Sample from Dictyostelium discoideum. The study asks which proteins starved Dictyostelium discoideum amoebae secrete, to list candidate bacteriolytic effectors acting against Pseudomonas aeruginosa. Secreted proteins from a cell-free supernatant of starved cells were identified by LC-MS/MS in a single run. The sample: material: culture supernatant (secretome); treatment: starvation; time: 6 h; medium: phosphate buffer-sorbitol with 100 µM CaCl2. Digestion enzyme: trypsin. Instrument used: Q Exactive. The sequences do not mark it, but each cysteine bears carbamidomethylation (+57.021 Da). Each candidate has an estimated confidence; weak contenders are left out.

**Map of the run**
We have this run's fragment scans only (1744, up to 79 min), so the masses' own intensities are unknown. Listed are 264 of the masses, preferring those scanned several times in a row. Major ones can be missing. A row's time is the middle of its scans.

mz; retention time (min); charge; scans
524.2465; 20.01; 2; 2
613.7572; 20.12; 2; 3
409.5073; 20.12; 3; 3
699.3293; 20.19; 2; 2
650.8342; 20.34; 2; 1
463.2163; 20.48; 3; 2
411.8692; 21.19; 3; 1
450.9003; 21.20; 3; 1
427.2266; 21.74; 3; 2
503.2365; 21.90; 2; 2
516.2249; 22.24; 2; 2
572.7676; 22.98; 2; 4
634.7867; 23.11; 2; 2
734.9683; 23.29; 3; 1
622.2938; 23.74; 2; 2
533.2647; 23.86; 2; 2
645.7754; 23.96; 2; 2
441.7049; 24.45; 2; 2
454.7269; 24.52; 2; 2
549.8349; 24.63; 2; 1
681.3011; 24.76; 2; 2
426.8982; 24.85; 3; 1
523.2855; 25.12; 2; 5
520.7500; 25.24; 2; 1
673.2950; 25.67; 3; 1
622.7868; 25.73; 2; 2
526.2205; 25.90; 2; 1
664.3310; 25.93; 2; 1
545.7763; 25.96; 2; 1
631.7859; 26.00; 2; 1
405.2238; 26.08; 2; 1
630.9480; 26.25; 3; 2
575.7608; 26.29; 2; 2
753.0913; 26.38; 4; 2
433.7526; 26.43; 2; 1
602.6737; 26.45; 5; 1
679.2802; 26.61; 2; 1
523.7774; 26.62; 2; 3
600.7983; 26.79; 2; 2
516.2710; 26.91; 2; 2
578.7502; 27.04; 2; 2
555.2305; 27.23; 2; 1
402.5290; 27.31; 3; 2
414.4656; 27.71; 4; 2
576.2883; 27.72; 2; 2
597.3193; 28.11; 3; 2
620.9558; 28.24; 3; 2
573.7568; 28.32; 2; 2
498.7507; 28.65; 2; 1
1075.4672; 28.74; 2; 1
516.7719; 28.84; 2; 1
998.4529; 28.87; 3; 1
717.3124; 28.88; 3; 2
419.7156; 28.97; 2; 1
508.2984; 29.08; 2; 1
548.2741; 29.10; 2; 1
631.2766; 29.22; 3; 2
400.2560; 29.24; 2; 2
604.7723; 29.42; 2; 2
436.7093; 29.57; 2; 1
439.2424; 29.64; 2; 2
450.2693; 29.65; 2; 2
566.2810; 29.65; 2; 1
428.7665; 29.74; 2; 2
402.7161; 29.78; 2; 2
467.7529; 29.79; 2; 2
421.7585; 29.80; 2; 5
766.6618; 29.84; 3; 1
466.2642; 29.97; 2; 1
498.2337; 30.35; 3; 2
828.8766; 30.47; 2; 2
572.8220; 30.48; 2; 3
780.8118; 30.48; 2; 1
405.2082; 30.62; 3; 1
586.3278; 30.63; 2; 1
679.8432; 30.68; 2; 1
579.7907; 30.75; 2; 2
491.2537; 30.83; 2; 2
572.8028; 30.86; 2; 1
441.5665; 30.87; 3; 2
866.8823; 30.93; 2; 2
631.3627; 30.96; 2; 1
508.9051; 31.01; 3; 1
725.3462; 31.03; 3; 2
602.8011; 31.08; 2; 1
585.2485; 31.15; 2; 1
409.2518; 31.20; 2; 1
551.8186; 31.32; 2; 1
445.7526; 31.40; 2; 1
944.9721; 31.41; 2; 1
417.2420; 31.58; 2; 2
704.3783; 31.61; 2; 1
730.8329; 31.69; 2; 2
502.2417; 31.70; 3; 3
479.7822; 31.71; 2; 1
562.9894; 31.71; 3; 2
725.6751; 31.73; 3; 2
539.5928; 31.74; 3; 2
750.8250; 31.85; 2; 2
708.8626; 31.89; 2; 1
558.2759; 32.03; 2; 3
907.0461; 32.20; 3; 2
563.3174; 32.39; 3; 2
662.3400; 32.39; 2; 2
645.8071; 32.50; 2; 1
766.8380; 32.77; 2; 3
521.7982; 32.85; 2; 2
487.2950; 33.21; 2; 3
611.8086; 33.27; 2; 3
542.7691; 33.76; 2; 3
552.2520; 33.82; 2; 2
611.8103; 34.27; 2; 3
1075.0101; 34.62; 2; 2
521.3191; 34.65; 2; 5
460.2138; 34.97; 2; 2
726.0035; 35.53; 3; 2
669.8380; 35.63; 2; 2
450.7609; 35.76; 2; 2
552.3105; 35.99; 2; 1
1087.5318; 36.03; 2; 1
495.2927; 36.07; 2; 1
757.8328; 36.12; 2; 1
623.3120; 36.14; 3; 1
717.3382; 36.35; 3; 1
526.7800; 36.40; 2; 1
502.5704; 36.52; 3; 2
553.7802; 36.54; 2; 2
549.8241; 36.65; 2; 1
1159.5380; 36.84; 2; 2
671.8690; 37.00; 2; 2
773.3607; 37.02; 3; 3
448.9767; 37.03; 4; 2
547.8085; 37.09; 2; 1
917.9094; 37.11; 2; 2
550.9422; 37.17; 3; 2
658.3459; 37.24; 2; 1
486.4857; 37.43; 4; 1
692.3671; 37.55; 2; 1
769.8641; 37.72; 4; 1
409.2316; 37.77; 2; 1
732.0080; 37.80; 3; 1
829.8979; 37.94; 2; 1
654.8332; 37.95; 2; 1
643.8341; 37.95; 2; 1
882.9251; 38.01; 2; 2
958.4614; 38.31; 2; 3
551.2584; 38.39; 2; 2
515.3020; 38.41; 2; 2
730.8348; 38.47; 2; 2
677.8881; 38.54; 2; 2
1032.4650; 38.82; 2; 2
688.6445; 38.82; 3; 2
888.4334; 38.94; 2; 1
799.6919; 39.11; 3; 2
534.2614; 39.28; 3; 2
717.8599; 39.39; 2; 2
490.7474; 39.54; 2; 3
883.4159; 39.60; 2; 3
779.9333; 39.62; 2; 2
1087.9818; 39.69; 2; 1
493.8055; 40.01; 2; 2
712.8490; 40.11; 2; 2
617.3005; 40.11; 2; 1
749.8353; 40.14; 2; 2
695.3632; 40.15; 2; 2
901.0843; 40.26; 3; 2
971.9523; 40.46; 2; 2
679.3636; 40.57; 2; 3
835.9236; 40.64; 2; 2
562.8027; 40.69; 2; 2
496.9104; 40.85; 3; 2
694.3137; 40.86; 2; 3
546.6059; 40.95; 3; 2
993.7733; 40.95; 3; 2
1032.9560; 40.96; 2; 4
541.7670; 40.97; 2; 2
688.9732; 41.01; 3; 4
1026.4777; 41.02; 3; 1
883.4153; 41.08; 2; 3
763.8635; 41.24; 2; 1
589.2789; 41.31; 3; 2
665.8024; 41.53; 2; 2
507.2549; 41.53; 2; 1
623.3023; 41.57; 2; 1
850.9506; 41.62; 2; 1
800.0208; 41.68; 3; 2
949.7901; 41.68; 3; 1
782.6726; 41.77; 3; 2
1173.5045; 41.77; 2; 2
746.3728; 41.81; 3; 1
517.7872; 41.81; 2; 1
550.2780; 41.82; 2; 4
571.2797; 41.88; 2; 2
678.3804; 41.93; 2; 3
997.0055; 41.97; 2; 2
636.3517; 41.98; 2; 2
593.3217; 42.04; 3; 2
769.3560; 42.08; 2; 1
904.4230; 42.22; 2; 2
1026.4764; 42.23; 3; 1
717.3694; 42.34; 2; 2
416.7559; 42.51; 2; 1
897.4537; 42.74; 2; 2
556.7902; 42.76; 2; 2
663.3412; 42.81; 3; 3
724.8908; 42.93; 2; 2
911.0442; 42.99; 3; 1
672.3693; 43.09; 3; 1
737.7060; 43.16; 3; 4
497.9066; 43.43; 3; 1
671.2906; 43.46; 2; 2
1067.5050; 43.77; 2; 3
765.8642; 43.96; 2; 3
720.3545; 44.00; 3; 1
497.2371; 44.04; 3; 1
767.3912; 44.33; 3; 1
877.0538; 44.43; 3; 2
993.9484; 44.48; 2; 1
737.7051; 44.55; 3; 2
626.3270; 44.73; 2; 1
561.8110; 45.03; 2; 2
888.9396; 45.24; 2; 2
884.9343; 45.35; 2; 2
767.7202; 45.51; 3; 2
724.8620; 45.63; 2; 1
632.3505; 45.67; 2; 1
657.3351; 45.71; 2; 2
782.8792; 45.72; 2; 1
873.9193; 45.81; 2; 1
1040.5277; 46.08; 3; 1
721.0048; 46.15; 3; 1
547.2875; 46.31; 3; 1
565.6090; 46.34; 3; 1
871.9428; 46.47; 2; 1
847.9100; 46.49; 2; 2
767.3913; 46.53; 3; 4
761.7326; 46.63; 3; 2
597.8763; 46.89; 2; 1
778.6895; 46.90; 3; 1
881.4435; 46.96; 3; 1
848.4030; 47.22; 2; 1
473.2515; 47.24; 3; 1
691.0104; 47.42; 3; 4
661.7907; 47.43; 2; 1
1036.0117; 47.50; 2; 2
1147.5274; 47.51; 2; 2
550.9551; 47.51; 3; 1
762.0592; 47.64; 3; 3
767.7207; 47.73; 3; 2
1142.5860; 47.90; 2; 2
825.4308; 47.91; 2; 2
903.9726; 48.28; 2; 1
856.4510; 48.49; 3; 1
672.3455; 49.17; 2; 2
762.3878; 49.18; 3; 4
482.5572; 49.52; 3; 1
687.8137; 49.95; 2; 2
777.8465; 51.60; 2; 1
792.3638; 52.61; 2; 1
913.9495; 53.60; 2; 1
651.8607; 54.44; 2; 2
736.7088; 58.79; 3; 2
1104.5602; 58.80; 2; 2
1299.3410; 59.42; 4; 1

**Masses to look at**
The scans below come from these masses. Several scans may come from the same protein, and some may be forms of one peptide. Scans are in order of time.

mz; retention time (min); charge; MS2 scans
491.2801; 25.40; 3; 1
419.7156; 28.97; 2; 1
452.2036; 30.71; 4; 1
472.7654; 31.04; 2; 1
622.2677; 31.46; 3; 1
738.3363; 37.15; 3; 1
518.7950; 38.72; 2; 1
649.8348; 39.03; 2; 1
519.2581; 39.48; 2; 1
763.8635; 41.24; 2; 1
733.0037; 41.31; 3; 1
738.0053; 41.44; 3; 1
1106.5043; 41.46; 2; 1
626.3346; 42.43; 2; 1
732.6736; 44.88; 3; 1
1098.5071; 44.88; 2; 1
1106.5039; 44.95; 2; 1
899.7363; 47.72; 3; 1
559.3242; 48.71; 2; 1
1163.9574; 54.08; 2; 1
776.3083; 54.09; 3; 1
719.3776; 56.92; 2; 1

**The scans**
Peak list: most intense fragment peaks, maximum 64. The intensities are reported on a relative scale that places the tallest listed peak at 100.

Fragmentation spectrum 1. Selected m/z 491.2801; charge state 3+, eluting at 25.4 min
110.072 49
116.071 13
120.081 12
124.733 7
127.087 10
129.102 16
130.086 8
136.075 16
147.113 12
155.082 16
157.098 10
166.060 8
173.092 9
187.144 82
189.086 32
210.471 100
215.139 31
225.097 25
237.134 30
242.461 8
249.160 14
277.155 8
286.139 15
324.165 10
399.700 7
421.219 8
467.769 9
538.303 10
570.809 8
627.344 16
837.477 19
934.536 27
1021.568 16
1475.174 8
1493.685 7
Interpreted peaks: Imm-H = 110.072, y(2)-NH3^2+ = 116.071, y(1)-H2O = 129.102, y(1)-NH3 = 130.086, y(1) = 147.113, a(2) = 187.144, b(2) = 215.139, int HS = 225.097, y(4)-NH3^2+ = 237.134, int VHS = 324.165, int VHSP = 421.219, y(8)^2+ = 467.769, b(5) = 538.303, y(10)-H2O^2+ = 570.809, y(5) = 627.344, y(7) = 837.477, y(8) = 934.536, y(9) = 1021.568
Assignment: TIVHSPPLHEITK
Conf.: secure, 99%
Protein: Conditioned medium factor (cmfA, P34090)

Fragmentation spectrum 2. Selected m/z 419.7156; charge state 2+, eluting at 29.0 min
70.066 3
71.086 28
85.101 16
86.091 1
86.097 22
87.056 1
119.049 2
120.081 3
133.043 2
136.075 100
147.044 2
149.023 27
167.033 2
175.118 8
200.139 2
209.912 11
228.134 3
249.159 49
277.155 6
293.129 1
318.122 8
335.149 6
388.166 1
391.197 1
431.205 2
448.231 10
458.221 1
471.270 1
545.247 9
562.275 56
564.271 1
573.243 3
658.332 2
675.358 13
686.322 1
Interpreted peaks: none made
Assignment: unknown

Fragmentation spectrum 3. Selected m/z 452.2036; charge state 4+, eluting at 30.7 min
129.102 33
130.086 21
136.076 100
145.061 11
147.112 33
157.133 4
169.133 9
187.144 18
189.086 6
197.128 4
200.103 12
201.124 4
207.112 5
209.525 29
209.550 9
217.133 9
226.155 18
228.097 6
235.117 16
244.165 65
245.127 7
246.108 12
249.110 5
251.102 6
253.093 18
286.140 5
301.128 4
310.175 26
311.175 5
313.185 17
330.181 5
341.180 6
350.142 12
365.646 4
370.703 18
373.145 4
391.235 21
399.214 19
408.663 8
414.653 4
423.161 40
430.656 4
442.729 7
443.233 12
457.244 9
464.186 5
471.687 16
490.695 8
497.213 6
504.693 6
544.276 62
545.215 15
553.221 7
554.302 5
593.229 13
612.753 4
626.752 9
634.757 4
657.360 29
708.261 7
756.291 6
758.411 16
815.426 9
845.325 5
Interpreted peaks: y(1)-H2O = 129.102, y(1)-NH3 = 130.086, Imm-Y = 136.076, y(1) = 147.112, a(2) = 217.133, y(2)-H2O = 226.155, y(2) = 244.165, b(2) = 245.127, b(4)^2+ = 249.110, int PHD = 350.142, y(3) = 391.235, int HDPN = 464.186, b(4) = 497.213, b(9)^2+ = 545.215, y(4) = 554.302, int PNHED = 593.229, b(10)^2+ = 626.752, int PNHEDY = 756.291
Assignment: FPHDPNHEDYYFPK
Conf.: secure, 99%
Protein: Deoxyribonuclease II (dnase2, Q54FV5)

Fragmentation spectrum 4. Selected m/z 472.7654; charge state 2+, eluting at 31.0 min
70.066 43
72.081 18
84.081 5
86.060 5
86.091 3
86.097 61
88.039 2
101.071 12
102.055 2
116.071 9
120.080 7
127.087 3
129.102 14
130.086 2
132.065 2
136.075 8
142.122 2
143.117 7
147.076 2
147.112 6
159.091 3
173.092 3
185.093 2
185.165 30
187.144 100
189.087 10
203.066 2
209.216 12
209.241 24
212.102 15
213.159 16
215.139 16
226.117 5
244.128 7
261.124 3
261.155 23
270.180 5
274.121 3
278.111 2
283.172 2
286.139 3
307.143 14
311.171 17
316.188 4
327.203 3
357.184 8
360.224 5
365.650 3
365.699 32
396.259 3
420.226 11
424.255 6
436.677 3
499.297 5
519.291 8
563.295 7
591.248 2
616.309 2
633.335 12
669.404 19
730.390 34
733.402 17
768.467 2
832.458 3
Interpreted peaks: Imm-P = 70.066, Imm-V = 72.081, Imm-K-NH3 = 84.081, Imm-L/I = 86.097, y(1)-H2O = 129.102, y(1)-NH3 = 130.086, y(1) = 147.112, int VL-CO = 185.165, a(2) = 187.144, int PN = 212.102, int VL = 213.159, b(2) = 215.139, int LC = 274.121, y(2) = 307.143, int PNV = 311.171, int NVL = 327.203, y(6)-NH3^2+ = 357.184, y(6)^2+ = 365.699, y(3) = 420.226, int IPNV = 424.255, y(4) = 519.291, y(5)-NH3 = 616.309, y(5) = 633.335, y(6) = 730.390
Assignment: TIPNVLCK
Conf.: secure, 99%
Protein: Aldose reductase A (alrA, Q6IMN8)

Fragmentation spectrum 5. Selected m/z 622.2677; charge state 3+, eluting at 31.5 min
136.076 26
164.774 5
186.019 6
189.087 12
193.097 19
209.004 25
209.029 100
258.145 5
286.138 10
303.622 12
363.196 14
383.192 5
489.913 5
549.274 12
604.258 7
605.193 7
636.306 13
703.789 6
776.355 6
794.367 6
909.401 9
Interpreted peaks: Imm-Y = 136.076, a(2) = 193.097, y(3) = 363.196, y(4) = 549.274, y(5) = 636.306, y(7) = 794.367, y(8) = 909.401
Assignment: GYFSHNSYDGTSWSTR
Conf.: probable, 90%
Protein: SCP domain-containing protein (DDB_G0273277, Q556T8)

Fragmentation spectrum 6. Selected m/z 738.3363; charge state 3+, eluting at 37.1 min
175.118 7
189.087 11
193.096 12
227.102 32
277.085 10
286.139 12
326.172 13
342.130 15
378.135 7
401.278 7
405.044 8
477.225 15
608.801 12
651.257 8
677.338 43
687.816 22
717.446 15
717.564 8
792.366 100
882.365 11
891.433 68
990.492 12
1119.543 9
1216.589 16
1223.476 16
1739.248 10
Interpreted peaks: y(1) = 175.118, a(2) = 193.096, int PE = 227.102, int M[Oxidation]E = 277.085, int PEV = 326.172, int DPE = 342.130, int M[Oxidation]ET = 378.135, y(4) = 477.225, y(11)^2+ = 608.801, y(6) = 677.338, y(7) = 792.366, b(8) = 882.365, y(8) = 891.433, y(9) = 990.492, y(10) = 1119.543, y(11) = 1216.589, b(11) = 1223.476
Assignment: GYM[Oxidation]ETGQVDPEVVN[Deamidated]SIACAR
Conf.: probable, 90%
Protein: Probable GH family 25 lysozyme 4 (DDB_G0293492, Q54BQ8)

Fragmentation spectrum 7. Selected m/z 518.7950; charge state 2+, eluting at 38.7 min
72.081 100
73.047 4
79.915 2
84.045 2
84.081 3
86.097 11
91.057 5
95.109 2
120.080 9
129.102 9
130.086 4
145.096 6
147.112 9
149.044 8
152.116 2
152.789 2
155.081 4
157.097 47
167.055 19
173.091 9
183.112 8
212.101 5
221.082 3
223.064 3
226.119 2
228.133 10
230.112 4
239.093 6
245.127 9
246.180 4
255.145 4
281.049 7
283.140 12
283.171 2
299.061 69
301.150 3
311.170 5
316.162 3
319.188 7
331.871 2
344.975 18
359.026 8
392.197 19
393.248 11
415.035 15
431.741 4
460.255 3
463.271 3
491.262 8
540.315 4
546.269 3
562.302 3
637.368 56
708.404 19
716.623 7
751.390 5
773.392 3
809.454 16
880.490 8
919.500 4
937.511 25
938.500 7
Interpreted peaks: Imm-V = 72.081, Imm-K-NH3 = 84.081, Imm-F = 120.080, a(2) = 129.102, y(1)-NH3 = 130.086, int AT-CO = 145.096, y(1) = 147.112, int AT-H2O = 155.081, b(2) = 157.097, int AT = 173.091, int GAT-H2O = 212.101, b(3) = 228.133, int GAT = 230.112, int PF = 245.127, y(2) = 246.180, int GATA = 301.150, b(4)-H2O = 311.170, int APF = 316.162, y(5)^2+ = 319.188, int PFF = 392.197, y(3) = 393.248, y(8)-H2O^2+ = 431.741, y(9)-H2O^2+ = 460.255, int PFFV = 491.262, y(4) = 540.315, y(5) = 637.368, y(6) = 708.404, b(8)-H2O = 773.392, y(7) = 809.454, y(8) = 880.490, y(9)-H2O = 919.500, y(9) = 937.511
Assignment: VGATAPFFVK
Conf.: secure, 99%
Protein: Conditioned medium factor (cmfA, P34090)

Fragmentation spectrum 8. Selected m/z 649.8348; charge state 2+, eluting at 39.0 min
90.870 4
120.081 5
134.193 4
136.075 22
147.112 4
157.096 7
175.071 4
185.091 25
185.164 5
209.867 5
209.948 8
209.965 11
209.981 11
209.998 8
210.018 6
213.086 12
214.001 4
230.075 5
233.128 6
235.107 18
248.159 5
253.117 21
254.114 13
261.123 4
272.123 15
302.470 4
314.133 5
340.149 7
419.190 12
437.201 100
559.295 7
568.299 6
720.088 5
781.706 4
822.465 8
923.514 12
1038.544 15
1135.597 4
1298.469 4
Interpreted peaks: Imm-Y = 136.075, y(1) = 147.112, a(2) = 233.128, y(2) = 248.159, b(2) = 261.123, int PDT = 314.133, y(10)-H2O^2+ = 559.295, y(10)^2+ = 568.299, y(7) = 822.465, y(8) = 923.514, y(9) = 1038.544, y(10) = 1135.597
Assignment: YPDTGYLQLTK
Conf.: secure, 99%
Protein: SCP domain-containing protein (DDB_G0273277, Q556T8)

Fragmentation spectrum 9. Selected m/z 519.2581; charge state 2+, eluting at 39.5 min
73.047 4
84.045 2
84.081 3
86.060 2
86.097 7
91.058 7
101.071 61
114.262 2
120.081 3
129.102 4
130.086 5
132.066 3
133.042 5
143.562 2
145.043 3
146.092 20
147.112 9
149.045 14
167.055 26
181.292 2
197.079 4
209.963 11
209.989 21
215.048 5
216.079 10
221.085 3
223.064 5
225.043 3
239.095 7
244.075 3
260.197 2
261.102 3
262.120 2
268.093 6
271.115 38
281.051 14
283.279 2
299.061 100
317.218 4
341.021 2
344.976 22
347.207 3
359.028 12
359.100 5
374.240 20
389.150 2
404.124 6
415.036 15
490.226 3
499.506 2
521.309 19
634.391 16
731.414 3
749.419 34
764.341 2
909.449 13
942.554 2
Interpreted peaks: Imm-E-H2O = 84.045, Imm-K-NH3 = 84.081, Imm-L/I = 86.097, Imm-F = 120.081, y(1)-H2O = 129.102, y(1)-NH3 = 130.086, a(1) = 133.042, y(1) = 147.112, y(2) = 260.197, y(3) = 374.240, b(3) = 404.124, y(4) = 521.309, y(5) = 634.391
Assignment: CNEIFNLK
Conf.: probable, 85%
Also possible: another sequence or form (outside chance, 15%)
Protein: Probable serine/threonine-protein kinase kinase DDB_G0280557 (DDB_G0280557, Q54V83)

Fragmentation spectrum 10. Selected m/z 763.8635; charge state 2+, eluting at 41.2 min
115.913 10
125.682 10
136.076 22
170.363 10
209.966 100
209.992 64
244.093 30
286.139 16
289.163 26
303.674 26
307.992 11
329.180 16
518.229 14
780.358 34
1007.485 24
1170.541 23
Interpreted peaks: Imm-Y = 136.076, b(3) = 244.093, int GDL = 286.139, y(2) = 289.163, y(4) = 518.229, y(6) = 780.358, y(8) = 1007.485, y(9) = 1170.541
Assignment: AGDLYNLYVNDNR
Conf.: secure, 99%
Protein: Extracellular superoxide dismutase [Cu-Zn] 2 (sodB, Q54RN1)

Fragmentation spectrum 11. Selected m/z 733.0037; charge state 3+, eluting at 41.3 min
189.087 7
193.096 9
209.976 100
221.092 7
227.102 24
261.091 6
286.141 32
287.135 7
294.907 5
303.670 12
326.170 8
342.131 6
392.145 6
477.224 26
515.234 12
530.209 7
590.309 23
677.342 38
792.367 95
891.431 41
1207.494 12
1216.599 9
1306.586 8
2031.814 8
Compared with scan 6, this peptide measures about 16.00 Da lighter. Recurring here: scan 6's y(4), y(6), y(7), y(8) and y(11). Shifted by that mass: that scan's b(11) to 1207.494.
Interpreted peaks: a(2) = 193.096, b(2) = 221.092, int PE = 227.102, int ME = 261.091, int TGQ = 287.135, int PEV = 326.170, int DPE = 342.131, y(4) = 477.224, y(5) = 590.309, y(6) = 677.342, y(7) = 792.367, y(8) = 891.431, b(11) = 1207.494, y(11) = 1216.599
Assignment: GYMETGQVDPEVVN[Deamidated]SIACAR
Conf.: probable, 90%
Protein: Probable GH family 25 lysozyme 4 (DDB_G0293492, Q54BQ8)

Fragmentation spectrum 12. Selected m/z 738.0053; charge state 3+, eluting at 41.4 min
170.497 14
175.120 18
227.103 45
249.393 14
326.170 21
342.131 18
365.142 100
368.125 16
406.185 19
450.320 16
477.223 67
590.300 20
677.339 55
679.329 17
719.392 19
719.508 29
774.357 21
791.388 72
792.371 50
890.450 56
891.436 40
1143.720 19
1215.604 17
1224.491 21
Relative to scan 6, this peptide measures about 0.99 Da lighter. Recurring here: scan 6's y(1), y(4) and y(6). Shifted by that mass: scan 6's y(7) to 791.388, y(8) to 890.450, y(11) to 1215.604.
Interpreted peaks: y(1) = 175.120, int PE = 227.103, int PEV = 326.170, int DPE = 342.131, b(3) = 368.125, y(3) = 406.185, y(4) = 477.223, y(5) = 590.300, y(6) = 677.339, y(7)-NH3 = 774.357, y(7) = 791.388, y(8) = 890.450, y(11) = 1215.604
Assignment: GYM[Oxidation]ETGQVDPEVVNSIACAR
Conf.: probable, 90%
Protein: Probable GH family 25 lysozyme 4 (DDB_G0293492, Q54BQ8)

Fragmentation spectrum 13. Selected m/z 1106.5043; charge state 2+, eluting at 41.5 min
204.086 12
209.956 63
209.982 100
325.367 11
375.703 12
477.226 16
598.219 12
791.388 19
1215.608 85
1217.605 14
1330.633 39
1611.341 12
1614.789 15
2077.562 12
Same neutral mass as scan 12, at another charge and at about the same time. Recurring here: that scan's y(4), y(7) and y(11).
Interpreted peaks: y(4) = 477.226, b(5) = 598.219, y(7) = 791.388, y(11) = 1215.608, y(12) = 1330.633, y(15) = 1614.789
Assignment: GYM[Oxidation]ETGQVDPEVVNSIACAR
Conf.: probable, 90%
Protein: Probable GH family 25 lysozyme 4 (DDB_G0293492, Q54BQ8)

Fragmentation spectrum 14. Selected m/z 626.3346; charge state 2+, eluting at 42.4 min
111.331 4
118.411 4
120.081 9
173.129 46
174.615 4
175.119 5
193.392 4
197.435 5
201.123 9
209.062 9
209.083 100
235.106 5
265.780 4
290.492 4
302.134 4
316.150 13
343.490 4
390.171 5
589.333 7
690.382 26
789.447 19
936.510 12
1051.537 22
Interpreted peaks: Imm-F = 120.081, a(2) = 173.129, y(1) = 175.119, b(2) = 201.123, b(3) = 316.150, y(5) = 589.333, y(6) = 690.382, y(7) = 789.447, y(8) = 936.510, y(9) = 1051.537
Assignment: SIDFVTTEIAR
Conf.: secure, 99%
Protein: Protein disulfide-isomerase 1 (pdi1, Q86IA3)

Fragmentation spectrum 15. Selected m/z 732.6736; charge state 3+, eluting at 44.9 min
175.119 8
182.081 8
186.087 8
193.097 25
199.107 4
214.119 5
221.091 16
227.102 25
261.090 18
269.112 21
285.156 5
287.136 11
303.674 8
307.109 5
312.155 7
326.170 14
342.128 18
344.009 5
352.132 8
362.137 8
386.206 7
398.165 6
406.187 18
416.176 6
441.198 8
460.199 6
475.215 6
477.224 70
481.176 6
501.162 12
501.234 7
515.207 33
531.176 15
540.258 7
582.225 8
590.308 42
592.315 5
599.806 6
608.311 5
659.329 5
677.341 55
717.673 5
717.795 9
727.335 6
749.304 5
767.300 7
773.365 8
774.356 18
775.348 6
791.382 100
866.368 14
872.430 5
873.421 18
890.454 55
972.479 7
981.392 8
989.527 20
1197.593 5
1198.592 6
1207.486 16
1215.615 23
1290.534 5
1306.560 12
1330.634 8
Compared with scan 11, the neutral mass is about 0.99 Da lighter. Shared peaks include scan 11's b(2), b(11), y(4), y(5) and y(6). Shifted by that mass: that scan's y(7) to 791.382, y(8) to 890.454, y(11) to 1215.615.
Interpreted peaks: y(1) = 175.119, int GQ = 186.087, a(2) = 193.097, int PE-CO = 199.107, int VN = 214.119, b(2) = 221.091, int PE = 227.102, int ME = 261.090, int GQV = 285.156, int TGQ = 287.136, int VDP = 312.155, int PEV = 326.170, int DPE = 342.128, b(3) = 352.132, int MET = 362.137, int TGQV = 386.206, y(3) = 406.187, int ETGQ = 416.176, int VDPE = 441.198, y(4)-NH3 = 460.199, y(4) = 477.224, b(4) = 481.176, b(5) = 582.225, y(5) = 590.308, y(11)-NH3^2+ = 599.806, y(11)^2+ = 608.311, y(6)-H2O = 659.329, y(6) = 677.341, b(7) = 767.300, y(7)-H2O = 773.365, y(7)-NH3 = 774.356, y(7) = 791.382, b(8) = 866.368, y(8)-H2O = 872.430, y(8)-NH3 = 873.421, y(8) = 890.454, b(9) = 981.392, y(9) = 989.527, y(11)-H2O = 1197.593, y(11)-NH3 = 1198.592, b(11) = 1207.486, y(11) = 1215.615, b(12) = 1306.560, y(12) = 1330.634
Assignment: GYMETGQVDPEVVNSIACAR
Conf.: secure, 99%
Protein: Probable GH family 25 lysozyme 4 (DDB_G0293492, Q54BQ8)

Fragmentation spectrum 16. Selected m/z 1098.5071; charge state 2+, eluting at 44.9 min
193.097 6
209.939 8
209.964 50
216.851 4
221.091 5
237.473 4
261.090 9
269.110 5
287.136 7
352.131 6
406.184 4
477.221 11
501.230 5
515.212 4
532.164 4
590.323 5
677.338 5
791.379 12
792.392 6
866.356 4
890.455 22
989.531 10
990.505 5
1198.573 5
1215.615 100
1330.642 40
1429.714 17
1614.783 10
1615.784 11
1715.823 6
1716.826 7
Same neutral mass as scan 15, in a different charge state and at about the same time. The peaks in common include that scan's y(3), y(4), y(6), y(7), y(8), y(9), y(11) and y(12).
Interpreted peaks: a(2) = 193.097, b(2) = 221.091, int ME = 261.090, int TGQ = 287.136, b(3) = 352.131, y(3) = 406.184, y(4) = 477.221, y(6) = 677.338, y(7) = 791.379, b(8) = 866.356, y(8) = 890.455, y(9) = 989.531, y(11)-NH3 = 1198.573, y(11) = 1215.615, y(12) = 1330.642, y(13) = 1429.714, y(15) = 1614.783, y(15) iso1 = 1615.784, y(16) = 1715.823, y(16) iso1 = 1716.826
Assignment: GYMETGQVDPEVVNSIACAR
Conf.: secure, 99%
Protein: Probable GH family 25 lysozyme 4 (DDB_G0293492, Q54BQ8)

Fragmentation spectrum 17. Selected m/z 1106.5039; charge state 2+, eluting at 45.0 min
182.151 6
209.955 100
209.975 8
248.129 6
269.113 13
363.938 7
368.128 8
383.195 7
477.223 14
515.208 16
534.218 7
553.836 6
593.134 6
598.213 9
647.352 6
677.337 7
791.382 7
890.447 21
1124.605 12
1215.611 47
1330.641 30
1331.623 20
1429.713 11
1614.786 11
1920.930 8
The same precursor as scan 13, but 3 min later. Shared peaks include that scan's b(5), y(4), y(7), y(11), y(12) and y(15).
Interpreted peaks: b(3) = 368.128, y(4) = 477.223, b(5)-CH4SO = 534.218, b(5) = 598.213, y(6) = 677.337, y(7) = 791.382, y(8) = 890.447, y(11) = 1215.611, y(12) = 1330.641, y(13) = 1429.713, y(15) = 1614.786
Assignment: GYM[Oxidation]ETGQVDPEVVNSIACAR
Conf.: probable, 90%
Protein: Probable GH family 25 lysozyme 4 (DDB_G0293492, Q54BQ8)

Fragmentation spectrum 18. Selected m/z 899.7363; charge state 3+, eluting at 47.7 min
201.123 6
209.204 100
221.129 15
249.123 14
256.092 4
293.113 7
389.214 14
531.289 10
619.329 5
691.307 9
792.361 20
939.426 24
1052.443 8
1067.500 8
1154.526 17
Interpreted peaks: int SL = 201.123, a(2) = 221.129, b(2) = 249.123, int EY = 293.113, y(3) = 389.214, y(5) = 531.289, y(6) = 691.307, y(7) = 792.361, y(8) = 939.426, y(9) = 1067.500, y(10) = 1154.526
Assignment: TFINAACSGEYESLSQFTCAANQK
Conf.: probable, 90%
Protein: Ponticulin (ponA, P54660)

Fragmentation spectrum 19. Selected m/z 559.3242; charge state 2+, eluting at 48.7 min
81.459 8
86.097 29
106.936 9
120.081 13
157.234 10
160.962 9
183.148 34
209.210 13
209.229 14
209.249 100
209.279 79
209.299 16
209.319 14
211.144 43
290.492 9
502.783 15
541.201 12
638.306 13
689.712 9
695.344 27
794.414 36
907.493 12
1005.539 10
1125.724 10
Interpreted peaks: Imm-L/I = 86.097, Imm-F = 120.081, a(2) = 183.148, b(2) = 211.144, y(9)^2+ = 502.783, y(6) = 695.344, y(7) = 794.414, y(8) = 907.493
Assignment: IPLVGFGTWK
Conf.: probable, 90%
Protein: Aldose reductase A (alrA, Q6IMN8)

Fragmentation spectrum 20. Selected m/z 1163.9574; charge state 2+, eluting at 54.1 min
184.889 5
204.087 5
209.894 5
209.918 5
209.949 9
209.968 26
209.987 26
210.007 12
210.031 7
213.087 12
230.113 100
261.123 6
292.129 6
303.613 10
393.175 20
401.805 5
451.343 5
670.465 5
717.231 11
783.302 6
Interpreted peaks: y(2)-NH3 = 213.087, y(2) = 230.113, int YP = 261.123, b(2) = 292.129, y(3) = 393.175
Assignment: QYNDGGSNCGVGYDFNWYPN
Conf.: uncertain, 60%
Also possible: another sequence or form (uncertain, 40%)
Protein: Probable GH family 25 lysozyme 4 (DDB_G0293492, Q54BQ8), if the peptide is right

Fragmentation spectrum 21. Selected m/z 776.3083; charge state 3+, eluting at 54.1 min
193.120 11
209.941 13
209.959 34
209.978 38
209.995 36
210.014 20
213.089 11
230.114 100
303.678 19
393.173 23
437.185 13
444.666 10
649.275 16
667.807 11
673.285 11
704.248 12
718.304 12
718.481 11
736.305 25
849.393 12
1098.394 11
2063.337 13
Interpreted peaks: y(2)-NH3 = 213.089, y(2) = 230.114, y(3) = 393.173
Assignment: QYNDGGSNCGVGYDFNWYPN
Conf.: uncertain, 60%
Also possible: another sequence or form (uncertain, 40%)
Protein: Probable GH family 25 lysozyme 4 (DDB_G0293492, Q54BQ8), if the peptide is right

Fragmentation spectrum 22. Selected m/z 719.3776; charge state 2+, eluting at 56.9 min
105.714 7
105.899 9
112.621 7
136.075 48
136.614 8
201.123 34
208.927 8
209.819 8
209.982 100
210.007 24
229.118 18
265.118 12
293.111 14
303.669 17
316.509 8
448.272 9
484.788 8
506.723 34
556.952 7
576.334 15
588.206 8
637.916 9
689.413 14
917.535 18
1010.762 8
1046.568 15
Interpreted peaks: Imm-Y = 136.075, a(2) = 201.123, b(2) = 229.118, y(4) = 448.272, y(5) = 576.334, y(6) = 689.413, y(8) = 917.535, y(9) = 1046.568
Assignment: DLYEDLIQSTLK
Conf.: secure, 99%
Protein: Deoxyribonuclease II (dnase2, Q54FV5)

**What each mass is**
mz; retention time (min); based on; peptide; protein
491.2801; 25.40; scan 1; TIVHSPPLHEITK; cmfA
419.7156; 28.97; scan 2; unlabelled; -
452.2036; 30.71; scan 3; FPHDPNHEDYYFPK; dnase2
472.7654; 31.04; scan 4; TIPNVLCK; alrA
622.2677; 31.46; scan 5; GYFSHNSYDGTSWSTR; SCP domain-containing protein (Q556T8)
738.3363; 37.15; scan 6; GYM[Oxidation]ETGQVDPEVVN[Deamidated]SIACAR; DDB_G0293492
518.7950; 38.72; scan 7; VGATAPFFVK; cmfA
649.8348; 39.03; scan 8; YPDTGYLQLTK; SCP domain-containing protein (Q556T8)
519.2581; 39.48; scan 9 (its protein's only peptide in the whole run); CNEIFNLK; DDB_G0280557 (rests on one peptide)
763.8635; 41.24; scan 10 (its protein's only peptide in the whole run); AGDLYNLYVNDNR; sodB (rests on one peptide)
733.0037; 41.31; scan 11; GYMETGQVDPEVVN[Deamidated]SIACAR; DDB_G0293492
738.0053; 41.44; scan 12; GYM[Oxidation]ETGQVDPEVVNSIACAR; DDB_G0293492
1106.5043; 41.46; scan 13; GYM[Oxidation]ETGQVDPEVVNSIACAR; DDB_G0293492
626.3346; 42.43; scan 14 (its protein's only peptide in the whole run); SIDFVTTEIAR; pdi1 (rests on one peptide)
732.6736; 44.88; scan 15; GYMETGQVDPEVVNSIACAR; DDB_G0293492
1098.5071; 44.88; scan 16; GYMETGQVDPEVVNSIACAR; DDB_G0293492
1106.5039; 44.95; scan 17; GYM[Oxidation]ETGQVDPEVVNSIACAR; DDB_G0293492
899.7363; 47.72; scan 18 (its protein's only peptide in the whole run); TFINAACSGEYESLSQFTCAANQK; ponA (rests on one peptide)
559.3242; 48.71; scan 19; IPLVGFGTWK; alrA
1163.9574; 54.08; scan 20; QYNDGGSNCGVGYDFNWYPN (uncertain); DDB_G0293492, if the peptide is right
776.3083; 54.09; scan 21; QYNDGGSNCGVGYDFNWYPN (uncertain); DDB_G0293492, if the peptide is right
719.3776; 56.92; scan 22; DLYEDLIQSTLK; dnase2

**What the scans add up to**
- Scans 1 and 7: 2 peptides of Conditioned medium factor (cmfA, P34090). These scans cover residues 406-415 and 448-460 of its 699 residues.
- Scans 3 and 22: 2 peptides of Deoxyribonuclease II (dnase2, Q54FV5). These scans cover residues 144-157 and 247-258 of its 375 residues.
- Scans 4 and 19: 2 peptides of Aldose reductase A (alrA, Q6IMN8). These scans cover residues 13-22 and 230-237 of its 297 residues.
- Scans 5 and 8: 2 peptides of SCP domain-containing protein (DDB_G0273277, Q556T8). These scans cover residues 100-115 and 290-300 of its 457 residues.